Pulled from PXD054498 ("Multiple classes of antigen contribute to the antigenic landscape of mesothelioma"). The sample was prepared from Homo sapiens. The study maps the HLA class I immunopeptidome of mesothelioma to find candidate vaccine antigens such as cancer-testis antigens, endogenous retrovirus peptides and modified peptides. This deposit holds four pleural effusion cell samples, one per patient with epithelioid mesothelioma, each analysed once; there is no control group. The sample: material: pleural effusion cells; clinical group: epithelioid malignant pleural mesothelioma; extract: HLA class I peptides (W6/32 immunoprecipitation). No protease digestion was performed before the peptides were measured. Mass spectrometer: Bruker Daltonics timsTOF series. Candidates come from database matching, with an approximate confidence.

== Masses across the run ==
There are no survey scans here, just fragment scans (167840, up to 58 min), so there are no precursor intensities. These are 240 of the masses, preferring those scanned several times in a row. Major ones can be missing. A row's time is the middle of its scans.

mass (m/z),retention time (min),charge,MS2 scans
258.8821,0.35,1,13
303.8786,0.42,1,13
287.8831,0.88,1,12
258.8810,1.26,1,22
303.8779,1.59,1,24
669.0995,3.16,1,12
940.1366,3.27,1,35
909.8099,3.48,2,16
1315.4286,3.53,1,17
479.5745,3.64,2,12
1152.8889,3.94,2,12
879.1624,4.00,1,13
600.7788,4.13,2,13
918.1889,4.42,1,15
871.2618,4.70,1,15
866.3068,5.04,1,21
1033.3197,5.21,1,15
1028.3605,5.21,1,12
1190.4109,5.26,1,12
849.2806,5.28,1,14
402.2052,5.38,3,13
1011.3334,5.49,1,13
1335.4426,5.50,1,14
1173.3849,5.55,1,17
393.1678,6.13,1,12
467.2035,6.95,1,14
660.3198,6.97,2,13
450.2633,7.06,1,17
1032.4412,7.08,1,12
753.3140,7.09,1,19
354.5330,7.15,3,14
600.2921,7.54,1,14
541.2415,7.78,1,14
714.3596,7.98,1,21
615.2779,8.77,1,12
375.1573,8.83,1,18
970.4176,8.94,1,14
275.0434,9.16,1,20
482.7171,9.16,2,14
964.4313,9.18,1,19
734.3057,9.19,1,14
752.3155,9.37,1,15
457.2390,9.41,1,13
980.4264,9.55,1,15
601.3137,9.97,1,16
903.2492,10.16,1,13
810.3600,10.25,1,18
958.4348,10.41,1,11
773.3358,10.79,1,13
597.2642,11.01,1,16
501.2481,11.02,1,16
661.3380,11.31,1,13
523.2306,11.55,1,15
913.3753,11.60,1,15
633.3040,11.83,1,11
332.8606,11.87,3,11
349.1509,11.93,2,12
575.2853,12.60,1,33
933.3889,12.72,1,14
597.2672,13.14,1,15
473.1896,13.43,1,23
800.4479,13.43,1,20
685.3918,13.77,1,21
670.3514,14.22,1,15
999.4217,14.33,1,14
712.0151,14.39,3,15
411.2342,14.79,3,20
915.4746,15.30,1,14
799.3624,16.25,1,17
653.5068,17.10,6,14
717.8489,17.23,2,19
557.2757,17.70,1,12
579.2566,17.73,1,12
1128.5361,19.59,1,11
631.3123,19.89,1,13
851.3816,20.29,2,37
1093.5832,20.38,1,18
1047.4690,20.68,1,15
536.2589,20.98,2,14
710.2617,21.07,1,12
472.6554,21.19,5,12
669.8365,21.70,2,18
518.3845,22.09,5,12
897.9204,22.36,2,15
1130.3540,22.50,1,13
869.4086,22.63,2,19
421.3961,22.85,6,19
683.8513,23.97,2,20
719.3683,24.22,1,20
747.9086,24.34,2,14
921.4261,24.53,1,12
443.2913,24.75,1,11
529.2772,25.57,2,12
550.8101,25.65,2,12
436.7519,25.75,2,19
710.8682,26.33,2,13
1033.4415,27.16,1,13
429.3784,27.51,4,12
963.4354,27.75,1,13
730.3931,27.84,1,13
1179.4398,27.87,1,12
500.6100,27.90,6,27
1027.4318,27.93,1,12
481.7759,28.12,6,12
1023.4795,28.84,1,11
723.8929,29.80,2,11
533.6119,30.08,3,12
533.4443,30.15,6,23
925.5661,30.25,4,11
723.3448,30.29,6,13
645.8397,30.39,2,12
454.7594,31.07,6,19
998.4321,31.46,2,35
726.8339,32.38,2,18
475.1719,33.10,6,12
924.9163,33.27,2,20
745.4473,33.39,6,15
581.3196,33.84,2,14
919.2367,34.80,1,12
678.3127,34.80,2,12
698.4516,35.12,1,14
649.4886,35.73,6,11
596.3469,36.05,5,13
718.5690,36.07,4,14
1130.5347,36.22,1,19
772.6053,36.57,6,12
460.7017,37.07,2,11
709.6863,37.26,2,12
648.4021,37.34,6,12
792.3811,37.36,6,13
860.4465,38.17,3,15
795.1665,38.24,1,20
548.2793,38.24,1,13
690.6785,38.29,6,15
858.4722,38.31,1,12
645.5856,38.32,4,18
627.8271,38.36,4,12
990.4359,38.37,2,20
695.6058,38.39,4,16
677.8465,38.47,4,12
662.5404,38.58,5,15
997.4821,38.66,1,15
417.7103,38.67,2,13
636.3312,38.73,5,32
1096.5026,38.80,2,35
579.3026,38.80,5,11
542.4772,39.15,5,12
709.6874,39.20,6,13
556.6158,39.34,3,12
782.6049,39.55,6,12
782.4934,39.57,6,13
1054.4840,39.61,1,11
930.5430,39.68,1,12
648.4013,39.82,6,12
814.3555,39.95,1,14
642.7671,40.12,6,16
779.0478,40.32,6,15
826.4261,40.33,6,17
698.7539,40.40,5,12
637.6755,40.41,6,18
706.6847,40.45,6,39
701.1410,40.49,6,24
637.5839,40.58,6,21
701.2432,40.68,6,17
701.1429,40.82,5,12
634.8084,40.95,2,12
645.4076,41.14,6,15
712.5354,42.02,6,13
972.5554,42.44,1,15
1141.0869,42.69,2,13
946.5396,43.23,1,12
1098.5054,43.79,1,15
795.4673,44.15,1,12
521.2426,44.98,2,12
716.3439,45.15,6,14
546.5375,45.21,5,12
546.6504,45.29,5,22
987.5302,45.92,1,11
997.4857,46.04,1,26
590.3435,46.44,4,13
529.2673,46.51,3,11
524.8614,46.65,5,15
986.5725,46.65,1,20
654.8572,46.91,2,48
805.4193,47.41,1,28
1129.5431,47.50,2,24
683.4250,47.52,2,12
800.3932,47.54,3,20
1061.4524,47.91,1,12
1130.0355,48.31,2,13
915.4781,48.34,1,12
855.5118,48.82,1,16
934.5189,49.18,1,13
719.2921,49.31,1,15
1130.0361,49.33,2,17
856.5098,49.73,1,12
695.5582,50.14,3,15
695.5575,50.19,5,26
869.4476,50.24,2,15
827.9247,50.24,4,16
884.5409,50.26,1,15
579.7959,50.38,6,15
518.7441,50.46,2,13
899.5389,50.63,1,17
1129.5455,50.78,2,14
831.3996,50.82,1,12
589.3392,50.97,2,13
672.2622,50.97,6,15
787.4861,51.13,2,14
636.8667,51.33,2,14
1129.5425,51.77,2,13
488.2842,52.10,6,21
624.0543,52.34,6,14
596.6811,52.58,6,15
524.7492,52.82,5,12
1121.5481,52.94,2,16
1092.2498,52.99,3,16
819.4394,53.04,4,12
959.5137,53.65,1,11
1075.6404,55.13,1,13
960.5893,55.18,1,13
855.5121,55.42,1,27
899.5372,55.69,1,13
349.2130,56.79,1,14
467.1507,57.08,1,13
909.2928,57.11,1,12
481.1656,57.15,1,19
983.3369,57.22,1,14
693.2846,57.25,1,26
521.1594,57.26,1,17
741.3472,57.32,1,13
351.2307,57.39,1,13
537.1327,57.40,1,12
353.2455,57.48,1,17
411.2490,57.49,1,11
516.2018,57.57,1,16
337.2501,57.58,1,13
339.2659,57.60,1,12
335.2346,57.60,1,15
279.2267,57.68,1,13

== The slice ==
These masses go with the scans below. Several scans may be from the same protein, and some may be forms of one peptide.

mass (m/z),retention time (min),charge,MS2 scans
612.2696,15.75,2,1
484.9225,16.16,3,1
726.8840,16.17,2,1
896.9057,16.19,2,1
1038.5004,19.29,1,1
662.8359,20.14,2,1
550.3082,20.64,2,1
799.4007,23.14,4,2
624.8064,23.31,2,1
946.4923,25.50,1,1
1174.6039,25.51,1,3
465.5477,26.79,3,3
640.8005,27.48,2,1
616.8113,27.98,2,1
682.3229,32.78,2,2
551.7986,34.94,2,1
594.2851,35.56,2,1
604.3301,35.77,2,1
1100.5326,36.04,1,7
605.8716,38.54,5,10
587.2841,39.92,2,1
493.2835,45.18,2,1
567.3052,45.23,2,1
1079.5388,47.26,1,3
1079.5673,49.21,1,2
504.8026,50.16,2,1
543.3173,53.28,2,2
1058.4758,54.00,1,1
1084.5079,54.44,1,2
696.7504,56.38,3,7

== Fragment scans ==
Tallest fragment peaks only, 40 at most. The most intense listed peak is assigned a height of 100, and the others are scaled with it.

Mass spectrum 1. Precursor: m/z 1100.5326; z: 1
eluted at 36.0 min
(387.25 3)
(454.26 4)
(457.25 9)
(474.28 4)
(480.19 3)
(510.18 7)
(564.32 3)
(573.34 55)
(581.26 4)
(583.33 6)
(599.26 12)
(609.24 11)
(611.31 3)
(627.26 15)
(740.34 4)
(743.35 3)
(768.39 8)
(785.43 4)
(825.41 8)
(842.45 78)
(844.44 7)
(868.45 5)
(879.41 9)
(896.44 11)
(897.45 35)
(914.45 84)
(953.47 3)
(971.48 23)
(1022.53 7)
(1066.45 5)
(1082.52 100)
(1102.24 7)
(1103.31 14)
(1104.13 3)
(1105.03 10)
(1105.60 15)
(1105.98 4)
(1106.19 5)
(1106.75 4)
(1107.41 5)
Possible peptides:
1. EEGPDVLRW [0.99]
Assignments:
(387.25 3) ?
(454.26 4) ?
(457.25 9) ?
(474.28 4) y3
(480.19 3) ?
(510.18 7) b5-18
(564.32 3) ?
(573.34 55) y4
(581.26 4) ?
(583.33 6) ?
(599.26 12) a6
(609.24 11) b6-18
(611.31 3) ?
(627.26 15) b6
(740.34 4) b7
(743.35 3) ?
(768.39 8) y6-17
(785.43 4) y6
(825.41 8) y7-17
(842.45 78) y7
(844.44 7) ?
(868.45 5) a8
(879.41 9) b8-17
(896.44 11) b8
(897.45 35) ?
(914.45 84) ?
(953.47 3) y8-18
(971.48 23) y8
(1022.53 7) ?
(1066.45 5) ?
(1082.52 100) p-18
(1102.24 7) ?
(1103.31 14) ?
(1104.13 3) ?
(1105.03 10) ?
(1105.60 15) ?
(1105.98 4) ?
(1106.19 5) ?
(1106.75 4) ?
(1107.41 5) ?

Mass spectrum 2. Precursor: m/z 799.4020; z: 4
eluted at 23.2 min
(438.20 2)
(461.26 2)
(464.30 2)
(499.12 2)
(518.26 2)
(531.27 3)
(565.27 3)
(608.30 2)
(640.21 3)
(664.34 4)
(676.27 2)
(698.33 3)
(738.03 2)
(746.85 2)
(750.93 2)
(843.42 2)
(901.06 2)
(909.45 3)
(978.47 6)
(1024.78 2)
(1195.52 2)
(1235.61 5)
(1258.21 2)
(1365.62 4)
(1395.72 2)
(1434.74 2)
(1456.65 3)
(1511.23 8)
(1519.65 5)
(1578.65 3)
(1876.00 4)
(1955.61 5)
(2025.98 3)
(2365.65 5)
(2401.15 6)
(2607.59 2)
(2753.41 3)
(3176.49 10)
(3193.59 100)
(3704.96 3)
Possible peptides: unassigned

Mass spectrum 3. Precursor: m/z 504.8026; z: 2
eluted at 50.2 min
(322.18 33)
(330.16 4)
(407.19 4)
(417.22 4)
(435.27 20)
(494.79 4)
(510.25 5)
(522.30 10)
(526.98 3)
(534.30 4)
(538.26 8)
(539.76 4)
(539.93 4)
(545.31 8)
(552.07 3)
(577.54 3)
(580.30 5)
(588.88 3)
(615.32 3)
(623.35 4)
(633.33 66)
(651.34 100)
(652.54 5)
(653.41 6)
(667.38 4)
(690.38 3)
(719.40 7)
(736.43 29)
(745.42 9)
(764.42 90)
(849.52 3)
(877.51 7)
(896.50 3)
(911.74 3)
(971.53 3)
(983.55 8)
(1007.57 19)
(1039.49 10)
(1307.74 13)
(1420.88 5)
Possible peptides:
1. AHIISELIL [0.99]
Assignments:
(322.18 33) b3
(330.16 4) internal ISE
(407.19 4) ?
(417.22 4) ?
(435.27 20) b4
(494.79 4) ?
(510.25 5) ?
(522.30 10) b5
(526.98 3) ?
(534.30 4) ?
(538.26 8) ?
(539.76 4) ?
(539.93 4) ?
(545.31 8) ?
(552.07 3) ?
(577.54 3) ?
(580.30 5) ?
(588.88 3) ?
(615.32 3) ?
(623.35 4) a6
(633.33 66) b6-18
(651.34 100) b6
(652.54 5) ?
(653.41 6) ?
(667.38 4) ?
(690.38 3) ?
(719.40 7) ?
(736.43 29) a7
(745.42 9) ?
(764.42 90) b7
(849.52 3) a8
(877.51 7) b8
(896.50 3) ?
(911.74 3) ?
(971.53 3) ?
(983.55 8) ?
(1007.57 19) ?
(1039.49 10) ?
(1307.74 13) ?
(1420.88 5) ?

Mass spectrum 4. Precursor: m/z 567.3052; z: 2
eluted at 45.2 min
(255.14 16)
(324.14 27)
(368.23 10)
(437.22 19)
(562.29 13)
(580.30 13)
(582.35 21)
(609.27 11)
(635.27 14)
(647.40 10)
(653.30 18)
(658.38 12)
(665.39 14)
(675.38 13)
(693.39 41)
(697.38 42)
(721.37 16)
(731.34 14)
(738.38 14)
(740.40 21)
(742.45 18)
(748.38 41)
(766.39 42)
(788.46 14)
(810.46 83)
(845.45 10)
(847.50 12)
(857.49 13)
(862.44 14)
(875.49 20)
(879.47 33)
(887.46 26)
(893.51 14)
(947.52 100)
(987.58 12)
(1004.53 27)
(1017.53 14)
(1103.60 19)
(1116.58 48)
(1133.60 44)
Possible peptides:
1. WHIDTILHV [0.99]
Assignments:
(255.14 16) y2
(324.14 27) b2
(368.23 10) y3
(437.22 19) b3
(562.29 13) ?
(580.30 13) ?
(582.35 21) y5
(609.27 11) ?
(635.27 14) b5-18
(647.40 10) ?
(653.30 18) b5
(658.38 12) ?
(665.39 14) ?
(675.38 13) ?
(693.39 41) ?
(697.38 42) y6
(721.37 16) ?
(731.34 14) ?
(738.38 14) a6
(740.40 21) ?
(742.45 18) ?
(748.38 41) b6-18
(766.39 42) b6
(788.46 14) ?
(810.46 83) y7
(845.45 10) ?
(847.50 12) ?
(857.49 13) ?
(862.44 14) ?
(875.49 20) ?
(879.47 33) b7
(887.46 26) ?
(893.51 14) ?
(947.52 100) y8
(987.58 12) ?
(1004.53 27) ?
(1017.53 14) ?
(1103.60 19) ?
(1116.58 48) ?
(1133.60 44) p

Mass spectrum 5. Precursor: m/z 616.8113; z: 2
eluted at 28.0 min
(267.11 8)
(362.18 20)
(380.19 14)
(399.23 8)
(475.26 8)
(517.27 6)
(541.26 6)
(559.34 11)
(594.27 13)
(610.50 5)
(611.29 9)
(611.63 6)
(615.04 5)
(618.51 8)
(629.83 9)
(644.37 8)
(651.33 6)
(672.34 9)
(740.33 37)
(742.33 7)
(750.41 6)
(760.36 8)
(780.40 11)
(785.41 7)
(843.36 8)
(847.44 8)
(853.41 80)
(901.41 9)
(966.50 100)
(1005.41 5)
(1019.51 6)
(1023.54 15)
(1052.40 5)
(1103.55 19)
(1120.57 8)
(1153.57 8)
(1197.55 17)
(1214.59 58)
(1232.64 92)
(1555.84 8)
Possible peptides:
1. EHLLERSWY [0.90]
Assignments:
(267.11 8) b2
(362.18 20) b3-18
(380.19 14) b3
(399.23 8) internal LER
(475.26 8) b4-18
(517.27 6) b8-18(2+)
(541.26 6) ?
(559.34 11) ?
(594.27 13) y4-17
(610.50 5) ?
(611.29 9) y4
(611.63 6) ?
(615.04 5) ?
(618.51 8) ?
(629.83 9) ?
(644.37 8) ?
(651.33 6) ?
(672.34 9) ?
(740.33 37) y5
(742.33 7) ?
(750.41 6) ?
(760.36 8) ?
(780.40 11) ?
(785.41 7) ?
(843.36 8) ?
(847.44 8) b7-18
(853.41 80) y6
(901.41 9) ?
(966.50 100) y7
(1005.41 5) ?
(1019.51 6) ?
(1023.54 15) ?
(1052.40 5) ?
(1103.55 19) y8
(1120.57 8) ?
(1153.57 8) ?
(1197.55 17) ?
(1214.59 58) ?
(1232.64 92) ?
(1555.84 8) ?

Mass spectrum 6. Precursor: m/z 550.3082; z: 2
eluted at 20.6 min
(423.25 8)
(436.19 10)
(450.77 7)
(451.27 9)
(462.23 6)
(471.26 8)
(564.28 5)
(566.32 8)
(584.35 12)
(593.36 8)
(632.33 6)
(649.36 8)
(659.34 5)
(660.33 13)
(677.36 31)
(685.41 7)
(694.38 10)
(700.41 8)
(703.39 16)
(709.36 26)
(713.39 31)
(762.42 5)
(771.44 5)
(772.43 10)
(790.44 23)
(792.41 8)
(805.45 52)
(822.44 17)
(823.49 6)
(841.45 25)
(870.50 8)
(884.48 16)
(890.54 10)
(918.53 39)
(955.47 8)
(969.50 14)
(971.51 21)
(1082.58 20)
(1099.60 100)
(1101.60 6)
Possible peptides:
1. KSYQGLKLY [0.99]
Assignments:
(423.25 8) y3
(436.19 10) ?
(450.77 7) b8-18(2+)
(451.27 9) ?
(462.23 6) internal YQGL
(471.26 8) ?
(564.28 5) b5
(566.32 8) ?
(584.35 12) ?
(593.36 8) y5
(632.33 6) ?
(649.36 8) a6
(659.34 5) b6-18
(660.33 13) b6-17
(677.36 31) b6
(685.41 7) ?
(694.38 10) ?
(700.41 8) ?
(703.39 16) ?
(709.36 26) ?
(713.39 31) ?
(762.42 5) ?
(771.44 5) ?
(772.43 10) ?
(790.44 23) ?
(792.41 8) ?
(805.45 52) b7
(822.44 17) ?
(823.49 6) ?
(841.45 25) ?
(870.50 8) ?
(884.48 16) y7
(890.54 10) a8
(918.53 39) b8
(955.47 8) ?
(969.50 14) ?
(971.51 21) y8
(1082.58 20) ?
(1099.60 100) p
(1101.60 6) ?

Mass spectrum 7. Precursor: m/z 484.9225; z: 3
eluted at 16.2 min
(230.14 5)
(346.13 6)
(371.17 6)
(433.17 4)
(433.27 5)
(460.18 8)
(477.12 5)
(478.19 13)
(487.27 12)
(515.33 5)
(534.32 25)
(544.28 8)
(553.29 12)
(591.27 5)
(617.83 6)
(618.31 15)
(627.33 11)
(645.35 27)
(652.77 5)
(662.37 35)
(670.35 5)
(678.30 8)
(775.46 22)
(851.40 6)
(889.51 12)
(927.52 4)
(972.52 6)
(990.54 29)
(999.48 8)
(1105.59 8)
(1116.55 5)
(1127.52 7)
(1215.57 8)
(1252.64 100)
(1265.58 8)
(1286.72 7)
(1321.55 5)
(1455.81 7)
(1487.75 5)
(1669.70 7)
Possible peptides:
1. TVFDTNIQTSAKK [0.99]
Assignments:
(230.14 5) ?
(346.13 6) ?
(371.17 6) ?
(433.17 4) ?
(433.27 5) y4
(460.18 8) ?
(477.12 5) ?
(478.19 13) internal FDTN
(487.27 12) y9-17(2+)
(515.33 5) ?
(534.32 25) y5
(544.28 8) y10-18(2+)
(553.29 12) y10(2+)
(591.27 5) ?
(617.83 6) y11-18(2+)
(618.31 15) y11-17(2+)
(627.33 11) ?
(645.35 27) y6-17
(652.77 5) ?
(662.37 35) y6
(670.35 5) ?
(678.30 8) b6
(775.46 22) y7
(851.40 6) ?
(889.51 12) y8
(927.52 4) ?
(972.52 6) y9-18
(990.54 29) y9
(999.48 8) ?
(1105.59 8) y10
(1116.55 5) ?
(1127.52 7) ?
(1215.57 8) ?
(1252.64 100) y11
(1265.58 8) ?
(1286.72 7) ?
(1321.55 5) ?
(1455.81 7) ?
(1487.75 5) ?
(1669.70 7) ?

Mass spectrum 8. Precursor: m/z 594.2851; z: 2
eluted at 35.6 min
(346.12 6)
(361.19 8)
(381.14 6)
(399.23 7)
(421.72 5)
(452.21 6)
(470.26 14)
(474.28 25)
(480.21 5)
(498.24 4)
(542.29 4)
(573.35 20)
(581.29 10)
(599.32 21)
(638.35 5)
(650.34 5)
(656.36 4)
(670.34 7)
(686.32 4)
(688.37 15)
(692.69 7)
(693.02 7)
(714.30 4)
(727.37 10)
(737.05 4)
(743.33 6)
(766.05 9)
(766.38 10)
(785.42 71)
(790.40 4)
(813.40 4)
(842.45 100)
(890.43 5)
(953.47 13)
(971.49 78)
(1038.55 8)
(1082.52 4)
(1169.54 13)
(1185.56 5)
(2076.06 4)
Against scan 1, the neutral mass is about 87.03 Da heavier. Shared peaks include that scan's y3, y4, y6, y7 and y8.
Possible peptides:
1. SEEGPDVLRW [0.99]
Assignments:
(346.12 6) b3
(361.19 8) y2
(381.14 6) ?
(399.23 7) ?
(421.72 5) y7(2+)
(452.21 6) ?
(470.26 14) ?
(474.28 25) y3
(480.21 5) ?
(498.24 4) ?
(542.29 4) ?
(573.35 20) y4
(581.29 10) ?
(599.32 21) ?
(638.35 5) ?
(650.34 5) ?
(656.36 4) ?
(670.34 7) ?
(686.32 4) ?
(688.37 15) y5
(692.69 7) ?
(693.02 7) ?
(714.30 4) b7
(727.37 10) ?
(737.05 4) ?
(743.33 6) ?
(766.05 9) ?
(766.38 10) ?
(785.42 71) y6
(790.40 4) ?
(813.40 4) ?
(842.45 100) y7
(890.43 5) ?
(953.47 13) y8-18
(971.49 78) y8
(1038.55 8) ?
(1082.52 4) y9-18
(1169.54 13) ?
(1185.56 5) ?
(2076.06 4) ?

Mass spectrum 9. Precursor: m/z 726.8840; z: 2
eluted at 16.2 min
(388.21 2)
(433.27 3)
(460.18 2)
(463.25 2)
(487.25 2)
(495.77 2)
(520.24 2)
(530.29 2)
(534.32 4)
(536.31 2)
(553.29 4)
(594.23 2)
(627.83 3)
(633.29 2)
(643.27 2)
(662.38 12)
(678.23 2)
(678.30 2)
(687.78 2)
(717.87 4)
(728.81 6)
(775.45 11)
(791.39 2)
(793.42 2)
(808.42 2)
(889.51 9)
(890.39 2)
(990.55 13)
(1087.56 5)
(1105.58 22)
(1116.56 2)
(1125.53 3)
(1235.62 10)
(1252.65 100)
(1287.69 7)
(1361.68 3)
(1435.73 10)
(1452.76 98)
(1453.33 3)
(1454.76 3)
The same neutral mass as scan 7, at another charge and at about the same time. Recurring here: that scan's y5, y6, y7, y8, y9, y10, y10(2+) and y11.
Possible peptides:
1. TVFDTNIQTSAKK [0.99]
Assignments:
(388.21 2) internal TSAK
(433.27 3) y4
(460.18 2) ?
(463.25 2) ?
(487.25 2) ?
(495.77 2) y9(2+)
(520.24 2) ?
(530.29 2) ?
(534.32 4) y5
(536.31 2) ?
(553.29 4) y10(2+)
(594.23 2) ?
(627.83 3) ?
(633.29 2) ?
(643.27 2) ?
(662.38 12) y6
(678.23 2) ?
(678.30 2) b6
(687.78 2) ?
(717.87 4) p-18(2+)
(728.81 6) ?
(775.45 11) y7
(791.39 2) b7
(793.42 2) ?
(808.42 2) ?
(889.51 9) y8
(890.39 2) ?
(990.55 13) y9
(1087.56 5) y10-18
(1105.58 22) y10
(1116.56 2) ?
(1125.53 3) ?
(1235.62 10) y11-17
(1252.65 100) y11
(1287.69 7) ?
(1361.68 3) ?
(1435.73 10) ?
(1452.76 98) p
(1453.33 3) ?
(1454.76 3) ?

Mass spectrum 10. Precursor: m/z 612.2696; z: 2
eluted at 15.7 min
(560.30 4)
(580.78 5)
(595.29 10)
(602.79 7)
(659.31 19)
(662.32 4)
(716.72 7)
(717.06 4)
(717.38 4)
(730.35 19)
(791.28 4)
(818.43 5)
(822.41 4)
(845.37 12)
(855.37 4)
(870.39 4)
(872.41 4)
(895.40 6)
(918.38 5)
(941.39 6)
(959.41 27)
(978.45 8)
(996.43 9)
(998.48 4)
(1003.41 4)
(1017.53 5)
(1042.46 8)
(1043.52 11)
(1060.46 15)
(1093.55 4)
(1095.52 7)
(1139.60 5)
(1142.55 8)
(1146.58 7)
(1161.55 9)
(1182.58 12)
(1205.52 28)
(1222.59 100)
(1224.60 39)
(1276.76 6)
Possible peptides:
1. YTNDASYRSF [0.99]
Assignments:
(560.30 4) ?
(580.78 5) ?
(595.29 10) ?
(602.79 7) ?
(659.31 19) y5
(662.32 4) ?
(716.72 7) ?
(717.06 4) ?
(717.38 4) ?
(730.35 19) y6
(791.28 4) ?
(818.43 5) ?
(822.41 4) ?
(845.37 12) y7
(855.37 4) ?
(870.39 4) ?
(872.41 4) ?
(895.40 6) ?
(918.38 5) ?
(941.39 6) y8-18
(959.41 27) y8
(978.45 8) ?
(996.43 9) ?
(998.48 4) ?
(1003.41 4) ?
(1017.53 5) ?
(1042.46 8) y9-18
(1043.52 11) ?
(1060.46 15) y9
(1093.55 4) ?
(1095.52 7) ?
(1139.60 5) ?
(1142.55 8) ?
(1146.58 7) ?
(1161.55 9) ?
(1182.58 12) ?
(1205.52 28) ?
(1222.59 100) ?
(1224.60 39) ?
(1276.76 6) ?

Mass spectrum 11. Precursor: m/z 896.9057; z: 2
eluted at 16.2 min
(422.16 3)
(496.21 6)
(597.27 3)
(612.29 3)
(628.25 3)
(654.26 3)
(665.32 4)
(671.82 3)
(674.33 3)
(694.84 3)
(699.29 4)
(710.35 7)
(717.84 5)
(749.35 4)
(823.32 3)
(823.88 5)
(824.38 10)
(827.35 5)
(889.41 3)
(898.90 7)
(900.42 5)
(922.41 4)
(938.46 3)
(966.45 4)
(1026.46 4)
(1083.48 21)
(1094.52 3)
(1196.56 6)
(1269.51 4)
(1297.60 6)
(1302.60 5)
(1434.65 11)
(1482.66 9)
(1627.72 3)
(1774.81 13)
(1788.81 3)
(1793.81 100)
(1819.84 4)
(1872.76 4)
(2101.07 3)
Possible peptides:
1. FYGQTLGQAQAHSQEQ [0.99]
Assignments:
(422.16 3) ?
(496.21 6) b4
(597.27 3) b5
(612.29 3) ?
(628.25 3) y5
(654.26 3) ?
(665.32 4) ?
(671.82 3) ?
(674.33 3) ?
(694.84 3) ?
(699.29 4) y6
(710.35 7) b6
(717.84 5) ?
(749.35 4) b7-18
(823.32 3) ?
(823.88 5) b15(2+)
(824.38 10) b15(2+) isotope
(827.35 5) y7
(889.41 3) ?
(898.90 7) ?
(900.42 5) ?
(922.41 4) ?
(938.46 3) a9
(966.45 4) b9
(1026.46 4) y9
(1083.48 21) y10
(1094.52 3) b10
(1196.56 6) y11
(1269.51 4) ?
(1297.60 6) y12
(1302.60 5) b12
(1434.65 11) ?
(1482.66 9) y14
(1627.72 3) y15-18
(1774.81 13) ?
(1788.81 3) ?
(1793.81 100) ?
(1819.84 4) ?
(1872.76 4) ?
(2101.07 3) ?

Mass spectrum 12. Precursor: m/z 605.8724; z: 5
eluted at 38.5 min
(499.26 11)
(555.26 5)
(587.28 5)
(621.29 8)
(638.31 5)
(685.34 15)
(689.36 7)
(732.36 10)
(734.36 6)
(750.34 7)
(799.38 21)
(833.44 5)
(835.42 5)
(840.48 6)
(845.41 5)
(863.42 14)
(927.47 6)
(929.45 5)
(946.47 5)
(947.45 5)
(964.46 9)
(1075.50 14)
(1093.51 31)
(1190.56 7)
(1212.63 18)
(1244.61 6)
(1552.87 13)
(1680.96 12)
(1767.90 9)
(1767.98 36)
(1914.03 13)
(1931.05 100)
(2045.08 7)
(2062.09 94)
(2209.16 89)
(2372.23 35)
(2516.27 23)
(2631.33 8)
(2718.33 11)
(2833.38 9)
Possible peptides: unidentified

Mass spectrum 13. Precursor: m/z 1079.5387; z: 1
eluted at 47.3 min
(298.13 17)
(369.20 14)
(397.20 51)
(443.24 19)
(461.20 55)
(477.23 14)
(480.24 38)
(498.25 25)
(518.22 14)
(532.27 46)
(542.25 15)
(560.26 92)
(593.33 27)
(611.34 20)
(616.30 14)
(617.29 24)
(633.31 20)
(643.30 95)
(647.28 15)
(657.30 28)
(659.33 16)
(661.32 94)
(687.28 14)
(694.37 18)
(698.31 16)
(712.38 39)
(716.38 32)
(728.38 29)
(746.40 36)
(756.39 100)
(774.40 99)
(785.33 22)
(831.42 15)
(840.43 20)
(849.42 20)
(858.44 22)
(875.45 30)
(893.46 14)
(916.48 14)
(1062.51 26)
Possible peptides:
1. YPAEVTITW [0.99]
Assignments:
(298.13 17) internal PAE
(369.20 14) ?
(397.20 51) internal PAEV
(443.24 19) ?
(461.20 55) b4
(477.23 14) ?
(480.24 38) ?
(498.25 25) internal PAEVT
(518.22 14) ?
(532.27 46) a5
(542.25 15) b5-18
(560.26 92) b5
(593.33 27) ?
(611.34 20) internal PAEVTI
(616.30 14) ?
(617.29 24) ?
(633.31 20) ?
(643.30 95) b6-18
(647.28 15) ?
(657.30 28) ?
(659.33 16) ?
(661.32 94) b6
(687.28 14) ?
(694.37 18) ?
(698.31 16) ?
(712.38 39) ?
(716.38 32) ?
(728.38 29) ?
(746.40 36) a7
(756.39 100) b7-18
(774.40 99) b7
(785.33 22) ?
(831.42 15) ?
(840.43 20) ?
(849.42 20) ?
(858.44 22) ?
(875.45 30) b8
(893.46 14) ?
(916.48 14) y8
(1062.51 26) p-17

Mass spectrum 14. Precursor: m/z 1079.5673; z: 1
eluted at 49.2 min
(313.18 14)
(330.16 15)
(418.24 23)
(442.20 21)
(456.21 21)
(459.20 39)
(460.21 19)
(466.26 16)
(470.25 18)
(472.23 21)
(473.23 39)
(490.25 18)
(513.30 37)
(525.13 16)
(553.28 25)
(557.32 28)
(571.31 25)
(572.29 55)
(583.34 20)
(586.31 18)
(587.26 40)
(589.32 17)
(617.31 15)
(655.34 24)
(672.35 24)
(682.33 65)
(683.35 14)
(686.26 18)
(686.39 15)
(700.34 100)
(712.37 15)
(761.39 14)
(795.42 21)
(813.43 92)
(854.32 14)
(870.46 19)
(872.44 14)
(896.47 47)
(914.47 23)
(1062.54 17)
Possible peptides:
1. VETELQLTF [0.90]
Assignments:
(313.18 14) ?
(330.16 15) b3
(418.24 23) ?
(442.20 21) ?
(456.21 21) ?
(459.20 39) b4
(460.21 19) b4 isotope
(466.26 16) ?
(470.25 18) ?
(472.23 21) internal TELQ
(473.23 39) ?
(490.25 18) ?
(513.30 37) ?
(525.13 16) ?
(553.28 25) ?
(557.32 28) ?
(571.31 25) ?
(572.29 55) b5
(583.34 20) ?
(586.31 18) ?
(587.26 40) ?
(589.32 17) ?
(617.31 15) ?
(655.34 24) ?
(672.35 24) a6
(682.33 65) b6-18
(683.35 14) ?
(686.26 18) ?
(686.39 15) ?
(700.34 100) b6
(712.37 15) ?
(761.39 14) ?
(795.42 21) b7-18
(813.43 92) b7
(854.32 14) ?
(870.46 19) ?
(872.44 14) ?
(896.47 47) b8-18
(914.47 23) b8
(1062.54 17) p-17

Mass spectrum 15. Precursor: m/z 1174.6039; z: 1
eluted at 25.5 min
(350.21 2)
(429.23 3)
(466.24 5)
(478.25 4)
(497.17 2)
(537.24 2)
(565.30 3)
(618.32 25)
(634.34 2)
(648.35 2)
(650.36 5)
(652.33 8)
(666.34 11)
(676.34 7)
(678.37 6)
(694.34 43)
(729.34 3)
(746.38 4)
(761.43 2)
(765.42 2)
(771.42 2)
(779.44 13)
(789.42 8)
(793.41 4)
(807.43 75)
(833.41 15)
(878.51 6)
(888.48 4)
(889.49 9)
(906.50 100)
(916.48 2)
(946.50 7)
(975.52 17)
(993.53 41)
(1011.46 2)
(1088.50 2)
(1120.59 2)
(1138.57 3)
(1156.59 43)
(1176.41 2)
Possible peptides:
1. EVISQHLVSY [0.99]
Assignments:
(350.21 2) ?
(429.23 3) b4
(466.24 5) internal ISQH
(478.25 4) ?
(497.17 2) ?
(537.24 2) ?
(565.30 3) ?
(618.32 25) y5
(634.34 2) ?
(648.35 2) ?
(650.36 5) ?
(652.33 8) ?
(666.34 11) a6
(676.34 7) b6-18
(678.37 6) ?
(694.34 43) b6
(729.34 3) y6-17
(746.38 4) y6
(761.43 2) ?
(765.42 2) ?
(771.42 2) ?
(779.44 13) a7
(789.42 8) b7-18
(793.41 4) ?
(807.43 75) b7
(833.41 15) y7
(878.51 6) a8
(888.48 4) b8-18
(889.49 9) ?
(906.50 100) b8
(916.48 2) ?
(946.50 7) y8
(975.52 17) b9-18
(993.53 41) b9
(1011.46 2) ?
(1088.50 2) ?
(1120.59 2) ?
(1138.57 3) ?
(1156.59 43) p-18
(1176.41 2) ?

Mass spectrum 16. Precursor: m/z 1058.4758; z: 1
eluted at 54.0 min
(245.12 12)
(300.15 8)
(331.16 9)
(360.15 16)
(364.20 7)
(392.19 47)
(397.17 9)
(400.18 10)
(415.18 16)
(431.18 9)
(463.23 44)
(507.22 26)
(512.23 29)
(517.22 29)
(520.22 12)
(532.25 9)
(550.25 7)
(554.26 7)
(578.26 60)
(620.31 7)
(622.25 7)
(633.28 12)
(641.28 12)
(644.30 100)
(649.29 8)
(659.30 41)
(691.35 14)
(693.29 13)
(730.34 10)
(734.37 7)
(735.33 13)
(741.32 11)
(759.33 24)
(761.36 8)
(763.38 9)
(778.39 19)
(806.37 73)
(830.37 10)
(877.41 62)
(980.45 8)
Possible peptides:
1. DIADPFFAY [0.99]
Assignments:
(245.12 12) internal PF
(300.15 8) b3
(331.16 9) ?
(360.15 16) internal DPF
(364.20 7) ?
(392.19 47) internal PFF
(397.17 9) b4-18
(400.18 10) y3
(415.18 16) b4
(431.18 9) internal ADPF
(463.23 44) internal PFFA
(507.22 26) internal DPFF
(512.23 29) b5
(517.22 29) ?
(520.22 12) ?
(532.25 9) ?
(550.25 7) ?
(554.26 7) ?
(578.26 60) ?
(620.31 7) ?
(622.25 7) ?
(633.28 12) ?
(641.28 12) b6-18
(644.30 100) y5
(649.29 8) ?
(659.30 41) b6
(691.35 14) ?
(693.29 13) ?
(730.34 10) ?
(734.37 7) ?
(735.33 13) ?
(741.32 11) y6-18
(759.33 24) y6
(761.36 8) ?
(763.38 9) ?
(778.39 19) ?
(806.37 73) b7
(830.37 10) y7
(877.41 62) b8
(980.45 8) ?

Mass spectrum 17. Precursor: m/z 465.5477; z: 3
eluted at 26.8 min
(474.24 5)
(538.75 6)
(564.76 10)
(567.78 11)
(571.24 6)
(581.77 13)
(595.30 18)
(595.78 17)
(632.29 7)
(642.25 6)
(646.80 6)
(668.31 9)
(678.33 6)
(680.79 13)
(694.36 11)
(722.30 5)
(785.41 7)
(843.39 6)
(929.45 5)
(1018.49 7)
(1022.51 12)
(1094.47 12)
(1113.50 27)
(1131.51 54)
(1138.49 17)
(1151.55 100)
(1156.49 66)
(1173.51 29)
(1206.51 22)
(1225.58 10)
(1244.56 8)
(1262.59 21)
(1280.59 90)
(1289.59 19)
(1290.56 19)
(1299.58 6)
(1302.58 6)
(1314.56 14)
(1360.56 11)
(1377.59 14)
Possible peptides:
1. NEERDGVRFSW [0.99]
Assignments:
(474.24 5) ?
(538.75 6) ?
(564.76 10) ?
(567.78 11) y9-17(2+)
(571.24 6) ?
(581.77 13) ?
(595.30 18) y4
(595.78 17) b10(2+)
(632.29 7) y10-17(2+)
(642.25 6) ?
(646.80 6) ?
(668.31 9) ?
(678.33 6) ?
(680.79 13) ?
(694.36 11) y5
(722.30 5) ?
(785.41 7) ?
(843.39 6) ?
(929.45 5) ?
(1018.49 7) ?
(1022.51 12) y8
(1094.47 12) ?
(1113.50 27) ?
(1131.51 54) ?
(1138.49 17) ?
(1151.55 100) y9
(1156.49 66) ?
(1173.51 29) b10-17
(1206.51 22) ?
(1225.58 10) ?
(1244.56 8) ?
(1262.59 21) y10-18
(1280.59 90) y10
(1289.59 19) ?
(1290.56 19) ?
(1299.58 6) ?
(1302.58 6) ?
(1314.56 14) ?
(1360.56 11) ?
(1377.59 14) ?

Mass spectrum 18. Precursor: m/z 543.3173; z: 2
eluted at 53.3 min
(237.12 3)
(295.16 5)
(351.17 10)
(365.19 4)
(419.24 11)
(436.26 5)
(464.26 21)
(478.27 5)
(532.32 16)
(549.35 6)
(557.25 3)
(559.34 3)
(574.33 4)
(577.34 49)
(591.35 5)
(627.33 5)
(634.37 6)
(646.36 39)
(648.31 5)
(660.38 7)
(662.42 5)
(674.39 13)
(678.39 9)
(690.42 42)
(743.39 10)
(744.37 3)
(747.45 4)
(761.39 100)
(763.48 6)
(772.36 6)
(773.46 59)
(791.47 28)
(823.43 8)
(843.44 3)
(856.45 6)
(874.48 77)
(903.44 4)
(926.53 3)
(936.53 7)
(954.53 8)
Possible peptides:
1. VHNLLLTYL [0.95]
Assignments:
(237.12 3) ?
(295.16 5) ?
(351.17 10) b3
(365.19 4) internal HNL
(419.24 11) ?
(436.26 5) ?
(464.26 21) b4
(478.27 5) internal HNLL
(532.32 16) ?
(549.35 6) a5
(557.25 3) ?
(559.34 3) b5-18
(574.33 4) ?
(577.34 49) b5
(591.35 5) ?
(627.33 5) ?
(634.37 6) ?
(646.36 39) ?
(648.31 5) ?
(660.38 7) ?
(662.42 5) a6
(674.39 13) ?
(678.39 9) ?
(690.42 42) b6
(743.39 10) ?
(744.37 3) ?
(747.45 4) ?
(761.39 100) ?
(763.48 6) a7
(772.36 6) ?
(773.46 59) b7-18
(791.47 28) b7
(823.43 8) ?
(843.44 3) ?
(856.45 6) ?
(874.48 77) ?
(903.44 4) ?
(926.53 3) a8
(936.53 7) b8-18
(954.53 8) b8

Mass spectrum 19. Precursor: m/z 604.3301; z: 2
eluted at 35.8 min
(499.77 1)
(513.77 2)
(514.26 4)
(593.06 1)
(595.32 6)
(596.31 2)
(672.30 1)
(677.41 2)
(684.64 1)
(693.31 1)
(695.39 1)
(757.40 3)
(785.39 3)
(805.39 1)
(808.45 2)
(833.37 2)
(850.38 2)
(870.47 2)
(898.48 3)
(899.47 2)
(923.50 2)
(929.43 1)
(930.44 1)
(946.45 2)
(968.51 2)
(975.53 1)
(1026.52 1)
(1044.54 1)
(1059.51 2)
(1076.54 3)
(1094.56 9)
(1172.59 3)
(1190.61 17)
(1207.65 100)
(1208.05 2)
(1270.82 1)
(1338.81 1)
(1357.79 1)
Possible peptides:
1. QRDMYRILL [0.90]
Assignments:
(499.77 1) ?
(513.77 2) ?
(514.26 4) ?
(593.06 1) ?
(595.32 6) p-18(2+)
(596.31 2) ?
(672.30 1) ?
(677.41 2) ?
(684.64 1) ?
(693.31 1) ?
(695.39 1) ?
(757.40 3) ?
(785.39 3) ?
(805.39 1) ?
(808.45 2) y6
(833.37 2) b6-17
(850.38 2) b6
(870.47 2) ?
(898.48 3) ?
(899.47 2) ?
(923.50 2) y7
(929.43 1) ?
(930.44 1) ?
(946.45 2) b7-17
(968.51 2) ?
(975.53 1) ?
(1026.52 1) ?
(1044.54 1) ?
(1059.51 2) b8-17
(1076.54 3) b8
(1094.56 9) ?
(1172.59 3) ?
(1190.61 17) ?
(1207.65 100) p
(1208.05 2) ?
(1270.82 1) ?
(1338.81 1) ?
(1357.79 1) ?

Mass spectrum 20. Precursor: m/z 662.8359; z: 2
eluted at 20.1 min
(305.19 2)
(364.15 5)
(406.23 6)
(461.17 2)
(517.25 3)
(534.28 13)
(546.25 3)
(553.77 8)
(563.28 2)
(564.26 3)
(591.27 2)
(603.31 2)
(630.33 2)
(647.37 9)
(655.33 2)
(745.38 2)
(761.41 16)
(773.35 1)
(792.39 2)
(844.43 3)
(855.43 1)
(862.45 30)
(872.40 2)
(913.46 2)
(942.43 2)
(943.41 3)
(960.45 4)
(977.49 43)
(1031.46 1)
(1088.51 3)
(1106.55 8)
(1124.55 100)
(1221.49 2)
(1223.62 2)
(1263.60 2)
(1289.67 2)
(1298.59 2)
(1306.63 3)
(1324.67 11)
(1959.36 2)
Compared with scan 7, this peptide measures about 128.09 Da lighter. Moved by the same mass: scan 7's y4 to 305.19 (y3 here), y5 to 406.23 (y4 here), y6 to 534.28 (y5 here), y7 to 647.37 (y6 here), y8 to 761.41 (y7 here).
Possible peptides:
1. TVFDTNIQTSAK [0.99]
Assignments:
(305.19 2) y3
(364.15 5) internal FDT
(406.23 6) y4
(461.17 2) ?
(517.25 3) y5-17
(534.28 13) y5
(546.25 3) b5-18
(553.77 8) y10-18(2+)
(563.28 2) ?
(564.26 3) b5
(591.27 2) ?
(603.31 2) y11-18(2+)
(630.33 2) y6-17
(647.37 9) y6
(655.33 2) ?
(745.38 2) ?
(761.41 16) y7
(773.35 1) b7-18
(792.39 2) ?
(844.43 3) y8-18
(855.43 1) ?
(862.45 30) y8
(872.40 2) ?
(913.46 2) ?
(942.43 2) ?
(943.41 3) ?
(960.45 4) y9-17
(977.49 43) y9
(1031.46 1) ?
(1088.51 3) ?
(1106.55 8) y10-18
(1124.55 100) y10
(1221.49 2) ?
(1223.62 2) y11
(1263.60 2) ?
(1289.67 2) ?
(1298.59 2) ?
(1306.63 3) ?
(1324.67 11) p
(1959.36 2) ?

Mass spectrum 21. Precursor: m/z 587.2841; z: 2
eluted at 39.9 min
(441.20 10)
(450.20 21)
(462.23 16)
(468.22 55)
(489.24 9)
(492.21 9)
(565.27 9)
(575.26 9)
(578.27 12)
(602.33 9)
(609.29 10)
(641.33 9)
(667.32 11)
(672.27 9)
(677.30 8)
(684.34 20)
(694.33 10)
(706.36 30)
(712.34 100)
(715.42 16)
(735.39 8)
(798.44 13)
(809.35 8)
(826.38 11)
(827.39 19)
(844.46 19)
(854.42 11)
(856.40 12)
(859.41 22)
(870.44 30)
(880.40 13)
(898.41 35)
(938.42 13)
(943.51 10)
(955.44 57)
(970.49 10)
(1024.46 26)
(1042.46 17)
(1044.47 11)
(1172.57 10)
Possible peptides:
1. THTQPFWGSL [0.99]
Assignments:
(441.20 10) b7-17(2+)
(450.20 21) b4-18
(462.23 16) y4
(468.22 55) b4
(489.24 9) ?
(492.21 9) ?
(565.27 9) b5
(575.26 9) internal PFWGS
(578.27 12) ?
(602.33 9) ?
(609.29 10) ?
(641.33 9) ?
(667.32 11) ?
(672.27 9) ?
(677.30 8) ?
(684.34 20) a6
(694.33 10) b6-18
(706.36 30) y6
(712.34 100) b6
(715.42 16) ?
(735.39 8) ?
(798.44 13) ?
(809.35 8) ?
(826.38 11) ?
(827.39 19) ?
(844.46 19) ?
(854.42 11) ?
(856.40 12) ?
(859.41 22) ?
(870.44 30) ?
(880.40 13) b7-18
(898.41 35) b7
(938.42 13) b8-17
(943.51 10) ?
(955.44 57) b8
(970.49 10) ?
(1024.46 26) b9-18
(1042.46 17) b9
(1044.47 11) ?
(1172.57 10) ?

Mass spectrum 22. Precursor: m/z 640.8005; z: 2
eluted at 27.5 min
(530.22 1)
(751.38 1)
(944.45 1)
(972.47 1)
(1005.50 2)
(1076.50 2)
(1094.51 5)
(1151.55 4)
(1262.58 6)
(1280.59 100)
Possible peptides:
1. EERDGVRFSW [0.90]
Assignments:
(530.22 1) b4
(751.38 1) y6
(944.45 1) ?
(972.47 1) b8-17
(1005.50 2) y8-17
(1076.50 2) b9
(1094.51 5) ?
(1151.55 4) y9
(1262.58 6) ?
(1280.59 100) p

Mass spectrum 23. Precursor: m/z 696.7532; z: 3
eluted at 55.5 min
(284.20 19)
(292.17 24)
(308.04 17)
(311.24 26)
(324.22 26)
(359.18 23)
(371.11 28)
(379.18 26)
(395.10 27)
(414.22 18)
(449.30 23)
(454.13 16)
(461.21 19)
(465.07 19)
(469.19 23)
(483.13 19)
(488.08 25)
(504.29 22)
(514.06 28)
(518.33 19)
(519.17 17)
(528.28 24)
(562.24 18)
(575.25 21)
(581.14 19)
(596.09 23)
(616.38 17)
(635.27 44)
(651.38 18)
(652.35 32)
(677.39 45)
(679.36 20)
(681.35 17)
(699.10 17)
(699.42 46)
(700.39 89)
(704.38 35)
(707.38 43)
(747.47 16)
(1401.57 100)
Possible peptides: unidentified

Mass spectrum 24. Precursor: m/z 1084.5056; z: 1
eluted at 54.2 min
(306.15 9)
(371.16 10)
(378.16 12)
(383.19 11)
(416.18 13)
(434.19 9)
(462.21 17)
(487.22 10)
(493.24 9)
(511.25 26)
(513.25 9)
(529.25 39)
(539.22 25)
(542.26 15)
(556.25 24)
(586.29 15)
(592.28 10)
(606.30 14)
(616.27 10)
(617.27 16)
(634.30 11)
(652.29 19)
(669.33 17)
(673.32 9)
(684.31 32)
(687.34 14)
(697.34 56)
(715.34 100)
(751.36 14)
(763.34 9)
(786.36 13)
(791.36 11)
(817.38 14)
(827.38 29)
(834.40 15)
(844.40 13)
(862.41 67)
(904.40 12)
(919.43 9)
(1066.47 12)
Possible peptides:
1. EVATQWFGF [0.99]
Assignments:
(306.15 9) ?
(371.16 10) ?
(378.16 12) ?
(383.19 11) b4-18
(416.18 13) internal TQW
(434.19 9) ?
(462.21 17) internal QWF
(487.22 10) ?
(493.24 9) ?
(511.25 26) b5-18
(513.25 9) ?
(529.25 39) b5
(539.22 25) ?
(542.26 15) ?
(556.25 24) y4
(586.29 15) ?
(592.28 10) ?
(606.30 14) ?
(616.27 10) ?
(617.27 16) ?
(634.30 11) ?
(652.29 19) ?
(669.33 17) ?
(673.32 9) ?
(684.31 32) y5
(687.34 14) a6
(697.34 56) ?
(715.34 100) b6
(751.36 14) ?
(763.34 9) ?
(786.36 13) ?
(791.36 11) ?
(817.38 14) ?
(827.38 29) ?
(834.40 15) a7
(844.40 13) b7-18
(862.41 67) b7
(904.40 12) ?
(919.43 9) b8
(1066.47 12) ?

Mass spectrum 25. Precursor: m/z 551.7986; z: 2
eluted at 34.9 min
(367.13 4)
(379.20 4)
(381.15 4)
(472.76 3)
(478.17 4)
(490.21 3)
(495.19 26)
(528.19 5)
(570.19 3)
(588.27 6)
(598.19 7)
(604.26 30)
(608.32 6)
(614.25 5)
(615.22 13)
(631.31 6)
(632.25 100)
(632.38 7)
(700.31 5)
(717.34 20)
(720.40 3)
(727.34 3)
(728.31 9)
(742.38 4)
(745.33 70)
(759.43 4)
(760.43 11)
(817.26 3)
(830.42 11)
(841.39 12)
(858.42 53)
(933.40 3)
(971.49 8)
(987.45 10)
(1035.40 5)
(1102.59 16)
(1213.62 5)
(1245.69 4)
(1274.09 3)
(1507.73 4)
Possible peptides:
1. NHDQHLLLL [0.90]
2. LGDGSSDLILI [0.05]
Another sequence also explains some of the peaks.
Assignments for the first candidate:
(367.13 4) b3
(379.20 4) internal QHL
(381.15 4) ?
(472.76 3) ?
(478.17 4) b4-17
(490.21 3) ?
(495.19 26) b4
(528.19 5) ?
(570.19 3) ?
(588.27 6) ?
(598.19 7) ?
(604.26 30) a5
(608.32 6) ?
(614.25 5) b5-18
(615.22 13) b5-17
(631.31 6) ?
(632.25 100) b5
(632.38 7) ?
(700.31 5) ?
(717.34 20) a6
(720.40 3) ?
(727.34 3) b6-18
(728.31 9) b6-17
(742.38 4) ?
(745.33 70) b6
(759.43 4) ?
(760.43 11) ?
(817.26 3) ?
(830.42 11) a7
(841.39 12) b7-17
(858.42 53) b7
(933.40 3) ?
(971.49 8) b8
(987.45 10) ?
(1035.40 5) ?
(1102.59 16) p
(1213.62 5) ?
(1245.69 4) ?
(1274.09 3) ?
(1507.73 4) ?

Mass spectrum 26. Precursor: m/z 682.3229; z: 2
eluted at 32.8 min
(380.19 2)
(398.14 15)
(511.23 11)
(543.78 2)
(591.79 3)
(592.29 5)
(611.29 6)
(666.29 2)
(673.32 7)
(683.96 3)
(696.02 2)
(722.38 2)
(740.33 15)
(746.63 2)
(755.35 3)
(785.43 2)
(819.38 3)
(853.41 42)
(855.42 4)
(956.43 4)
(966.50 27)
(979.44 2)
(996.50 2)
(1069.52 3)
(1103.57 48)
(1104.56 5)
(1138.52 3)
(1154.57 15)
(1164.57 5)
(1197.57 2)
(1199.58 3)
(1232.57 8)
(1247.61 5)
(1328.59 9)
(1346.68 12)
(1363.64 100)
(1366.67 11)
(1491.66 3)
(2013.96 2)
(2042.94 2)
Relative to scan 5, the neutral mass is about 131.02 Da heavier. The peaks in common include that scan's y4, y5, y6, y7 and y8.
Possible peptides:
1. MEHLLERSWY [0.99]
Assignments:
(380.19 2) internal EHL
(398.14 15) b3
(511.23 11) b4
(543.78 2) y8-17(2+)
(591.79 3) b9(2+)
(592.29 5) ?
(611.29 6) y4
(666.29 2) ?
(673.32 7) p-18(2+)
(683.96 3) ?
(696.02 2) ?
(722.38 2) ?
(740.33 15) y5
(746.63 2) ?
(755.35 3) ?
(785.43 2) ?
(819.38 3) ?
(853.41 42) y6
(855.42 4) ?
(956.43 4) ?
(966.50 27) y7
(979.44 2) b8-17
(996.50 2) b8
(1069.52 3) ?
(1103.57 48) y8
(1104.56 5) y8 isotope
(1138.52 3) ?
(1154.57 15) ?
(1164.57 5) b9-18
(1197.57 2) ?
(1199.58 3) ?
(1232.57 8) y9
(1247.61 5) ?
(1328.59 9) ?
(1346.68 12) ?
(1363.64 100) p
(1366.67 11) ?
(1491.66 3) ?
(2013.96 2) ?
(2042.94 2) ?

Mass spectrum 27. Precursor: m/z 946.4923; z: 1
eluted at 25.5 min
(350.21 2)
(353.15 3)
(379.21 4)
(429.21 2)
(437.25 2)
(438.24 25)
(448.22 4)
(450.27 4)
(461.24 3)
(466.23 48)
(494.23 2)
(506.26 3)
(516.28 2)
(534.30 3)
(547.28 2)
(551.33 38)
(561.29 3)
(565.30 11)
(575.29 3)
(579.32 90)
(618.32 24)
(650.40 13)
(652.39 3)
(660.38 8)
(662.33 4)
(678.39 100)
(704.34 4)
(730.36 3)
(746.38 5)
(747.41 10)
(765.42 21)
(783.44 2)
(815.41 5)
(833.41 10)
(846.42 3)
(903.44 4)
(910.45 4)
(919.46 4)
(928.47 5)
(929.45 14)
Against scan 15, this peptide measures about 228.11 Da lighter. Shared peaks include that scan's y5, y6 and y7. Shifted by that mass: that scan's b6 to 466.23 (b4 here), b7 to 579.32 (b5 here), b8 to 678.39 (b6 here), b9 to 765.42 (b7 here).
Possible peptides:
1. ISQHLVSY [0.99]
Assignments:
(350.21 2) internal HLV
(353.15 3) internal SQH
(379.21 4) internal QHL
(429.21 2) ?
(437.25 2) internal HLVS
(438.24 25) a4
(448.22 4) b4-18
(450.27 4) ?
(461.24 3) ?
(466.23 48) b4
(494.23 2) ?
(506.26 3) ?
(516.28 2) ?
(534.30 3) ?
(547.28 2) ?
(551.33 38) a5
(561.29 3) ?
(565.30 11) ?
(575.29 3) ?
(579.32 90) b5
(618.32 24) y5
(650.40 13) a6
(652.39 3) ?
(660.38 8) b6-18
(662.33 4) ?
(678.39 100) b6
(704.34 4) ?
(730.36 3) ?
(746.38 5) y6
(747.41 10) b7-18
(765.42 21) b7
(783.44 2) ?
(815.41 5) y7-18
(833.41 10) y7
(846.42 3) ?
(903.44 4) ?
(910.45 4) ?
(919.46 4) ?
(928.47 5) ?
(929.45 14) ?

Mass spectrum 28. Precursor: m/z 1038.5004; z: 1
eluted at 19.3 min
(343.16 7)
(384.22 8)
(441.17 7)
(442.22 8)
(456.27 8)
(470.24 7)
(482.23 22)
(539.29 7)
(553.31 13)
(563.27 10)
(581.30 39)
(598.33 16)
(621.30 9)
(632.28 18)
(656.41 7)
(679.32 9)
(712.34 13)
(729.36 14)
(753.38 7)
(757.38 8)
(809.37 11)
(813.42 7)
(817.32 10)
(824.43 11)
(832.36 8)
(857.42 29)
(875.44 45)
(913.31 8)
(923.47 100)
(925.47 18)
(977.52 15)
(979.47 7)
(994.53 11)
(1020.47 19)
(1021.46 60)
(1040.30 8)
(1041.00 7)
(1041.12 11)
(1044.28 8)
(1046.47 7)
Possible peptides:
1. DVAGRVMQY [0.99]
Assignments:
(343.16 7) b4
(384.22 8) ?
(441.17 7) y3
(442.22 8) ?
(456.27 8) ?
(470.24 7) ?
(482.23 22) b5-17
(539.29 7) ?
(553.31 13) ?
(563.27 10) ?
(581.30 39) b6-17
(598.33 16) b6
(621.30 9) ?
(632.28 18) ?
(656.41 7) ?
(679.32 9) y5-17
(712.34 13) b7-17
(729.36 14) b7
(753.38 7) y6
(757.38 8) ?
(809.37 11) ?
(813.42 7) ?
(817.32 10) ?
(824.43 11) y7
(832.36 8) ?
(857.42 29) b8
(875.44 45) ?
(913.31 8) ?
(923.47 100) y8
(925.47 18) ?
(977.52 15) ?
(979.47 7) ?
(994.53 11) ?
(1020.47 19) p-18
(1021.46 60) p-17
(1040.30 8) ?
(1041.00 7) ?
(1041.12 11) ?
(1044.28 8) ?
(1046.47 7) ?

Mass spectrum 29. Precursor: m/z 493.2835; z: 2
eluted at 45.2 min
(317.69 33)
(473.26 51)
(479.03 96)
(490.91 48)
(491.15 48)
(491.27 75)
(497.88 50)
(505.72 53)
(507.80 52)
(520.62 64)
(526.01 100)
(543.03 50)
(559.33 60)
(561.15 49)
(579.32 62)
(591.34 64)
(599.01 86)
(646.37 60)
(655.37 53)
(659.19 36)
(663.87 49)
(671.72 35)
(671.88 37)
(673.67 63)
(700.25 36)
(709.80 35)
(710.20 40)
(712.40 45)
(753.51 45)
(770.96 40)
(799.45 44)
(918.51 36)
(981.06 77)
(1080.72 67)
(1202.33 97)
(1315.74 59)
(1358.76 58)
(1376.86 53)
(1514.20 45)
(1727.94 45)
Possible peptides: none found

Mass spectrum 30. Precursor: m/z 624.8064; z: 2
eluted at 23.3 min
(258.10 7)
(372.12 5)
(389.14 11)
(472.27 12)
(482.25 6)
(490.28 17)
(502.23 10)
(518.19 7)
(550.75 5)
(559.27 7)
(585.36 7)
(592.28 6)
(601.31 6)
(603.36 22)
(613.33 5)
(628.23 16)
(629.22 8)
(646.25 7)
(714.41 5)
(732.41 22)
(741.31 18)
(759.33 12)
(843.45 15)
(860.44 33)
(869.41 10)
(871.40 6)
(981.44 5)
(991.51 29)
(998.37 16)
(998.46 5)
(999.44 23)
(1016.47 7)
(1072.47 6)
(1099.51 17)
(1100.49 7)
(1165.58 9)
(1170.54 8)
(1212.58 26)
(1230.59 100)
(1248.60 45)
Possible peptides:
1. QEMQELKETL [0.99]
Assignments:
(258.10 7) b2
(372.12 5) b3-17
(389.14 11) b3
(472.27 12) y4-18
(482.25 6) ?
(490.28 17) y4
(502.23 10) internal MQEL
(518.19 7) internal EMQE
(550.75 5) b9-17(2+)
(559.27 7) b9(2+)
(585.36 7) y5-18
(592.28 6) ?
(601.31 6) ?
(603.36 22) y5
(613.33 5) ?
(628.23 16) b5-18
(629.22 8) b5-17
(646.25 7) b5
(714.41 5) y6-18
(732.41 22) y6
(741.31 18) b6-18
(759.33 12) b6
(843.45 15) y7-17
(860.44 33) y7
(869.41 10) b7-18
(871.40 6) ?
(981.44 5) ?
(991.51 29) y8
(998.37 16) ?
(998.46 5) b8-18
(999.44 23) b8-17
(1016.47 7) b8
(1072.47 6) ?
(1099.51 17) b9-18
(1100.49 7) b9-17
(1165.58 9) ?
(1170.54 8) ?
(1212.58 26) ?
(1230.59 100) ?
(1248.60 45) p

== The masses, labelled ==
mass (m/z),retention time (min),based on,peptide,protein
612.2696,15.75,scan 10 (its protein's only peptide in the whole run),YTNDASYRSF,ZNF45 (rests on one peptide)
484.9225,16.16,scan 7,TVFDTNIQTSAKK,FKBP3
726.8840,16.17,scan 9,TVFDTNIQTSAKK,FKBP3
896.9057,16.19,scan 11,FYGQTLGQAQAHSQEQ,FUBP3
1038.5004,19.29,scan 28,DVAGRVMQY,PACS1
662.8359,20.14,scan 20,TVFDTNIQTSAK,FKBP3
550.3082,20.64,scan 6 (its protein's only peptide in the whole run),KSYQGLKLY,CPXM1 (rests on one peptide)
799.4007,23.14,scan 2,unknown,-
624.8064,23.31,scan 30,QEMQELKETL,TPR
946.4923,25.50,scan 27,ISQHLVSY,TPR
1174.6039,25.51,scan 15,EVISQHLVSY,TPR
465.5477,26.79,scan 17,NEERDGVRFSW,SEC23B (or a close relative)
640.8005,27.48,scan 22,EERDGVRFSW,SEC23B (or a close relative)
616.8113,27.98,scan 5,EHLLERSWY,SYVN1
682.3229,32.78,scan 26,MEHLLERSWY,SYVN1
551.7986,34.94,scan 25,NHDQHLLLL,PHF14
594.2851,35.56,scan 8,SEEGPDVLRW,SEC23B
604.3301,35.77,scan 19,QRDMYRILL,TPR
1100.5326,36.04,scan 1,EEGPDVLRW,SEC23B (or a close relative)
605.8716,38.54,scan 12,unknown,-
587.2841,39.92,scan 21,THTQPFWGSL,HLA-DMB
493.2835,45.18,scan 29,unknown,-
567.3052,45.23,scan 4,WHIDTILHV,AP1G2
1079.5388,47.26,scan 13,YPAEVTITW,HLA-DMB
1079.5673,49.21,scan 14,VETELQLTF,PACS1
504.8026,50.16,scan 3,AHIISELIL,FUBP3
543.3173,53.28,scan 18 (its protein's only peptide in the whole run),VHNLLLTYL,ARL6IP1 (rests on one peptide)
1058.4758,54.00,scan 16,DIADPFFAY,PHF14
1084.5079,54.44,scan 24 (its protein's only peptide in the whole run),EVATQWFGF,METTL13 (rests on one peptide)
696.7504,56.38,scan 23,unknown,-

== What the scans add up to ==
- Scans 1, 8, 17 and 22: 4 peptides of Protein transport protein Sec23B (SEC23B, Q15437). These scans cover residues 11-21 and 538-547 of its 767 residues. 3 of the peptides could also come from a close relative.
- Scans 3 and 11: 2 peptides of Far upstream element-binding protein 3 (FUBP3, Q96I24). These scans cover residues 314-322 and 557-572 of its 572 residues.
- Scans 5 and 26: 2 peptides of E3 ubiquitin-protein ligase synoviolin (SYVN1, Q86TM6). These scans cover residues 74-83 of its 617 residues.
- Scans 7, 9 and 20: 2 peptides of Peptidyl-prolyl cis-trans isomerase FKBP3 (FKBP3, Q00688). These scans cover residues 143-155 of its 224 residues.
- Scans 13 and 21: 2 peptides of HLA class II histocompatibility antigen, DM beta chain (HLA-DMB, P28068). These scans cover residues 99-108 and 141-149 of its 263 residues.
- Scans 14 and 28: 2 peptides of Phosphofurin acidic cluster sorting protein 1 (PACS1, Q6VY07). These scans cover residues 167-175 and 705-713 of its 963 residues.
- Scans 15, 19, 27 and 30: 4 peptides of Nucleoprotein TPR (TPR, P12270). These scans cover residues 531-540, 610-618 and 1474-1483 of its 2363 residues.
- Scans 16 and 25: 2 peptides of PHD finger protein 14 (PHF14, O94880). These scans cover residues 486-494 and 734-742 of its 948 residues.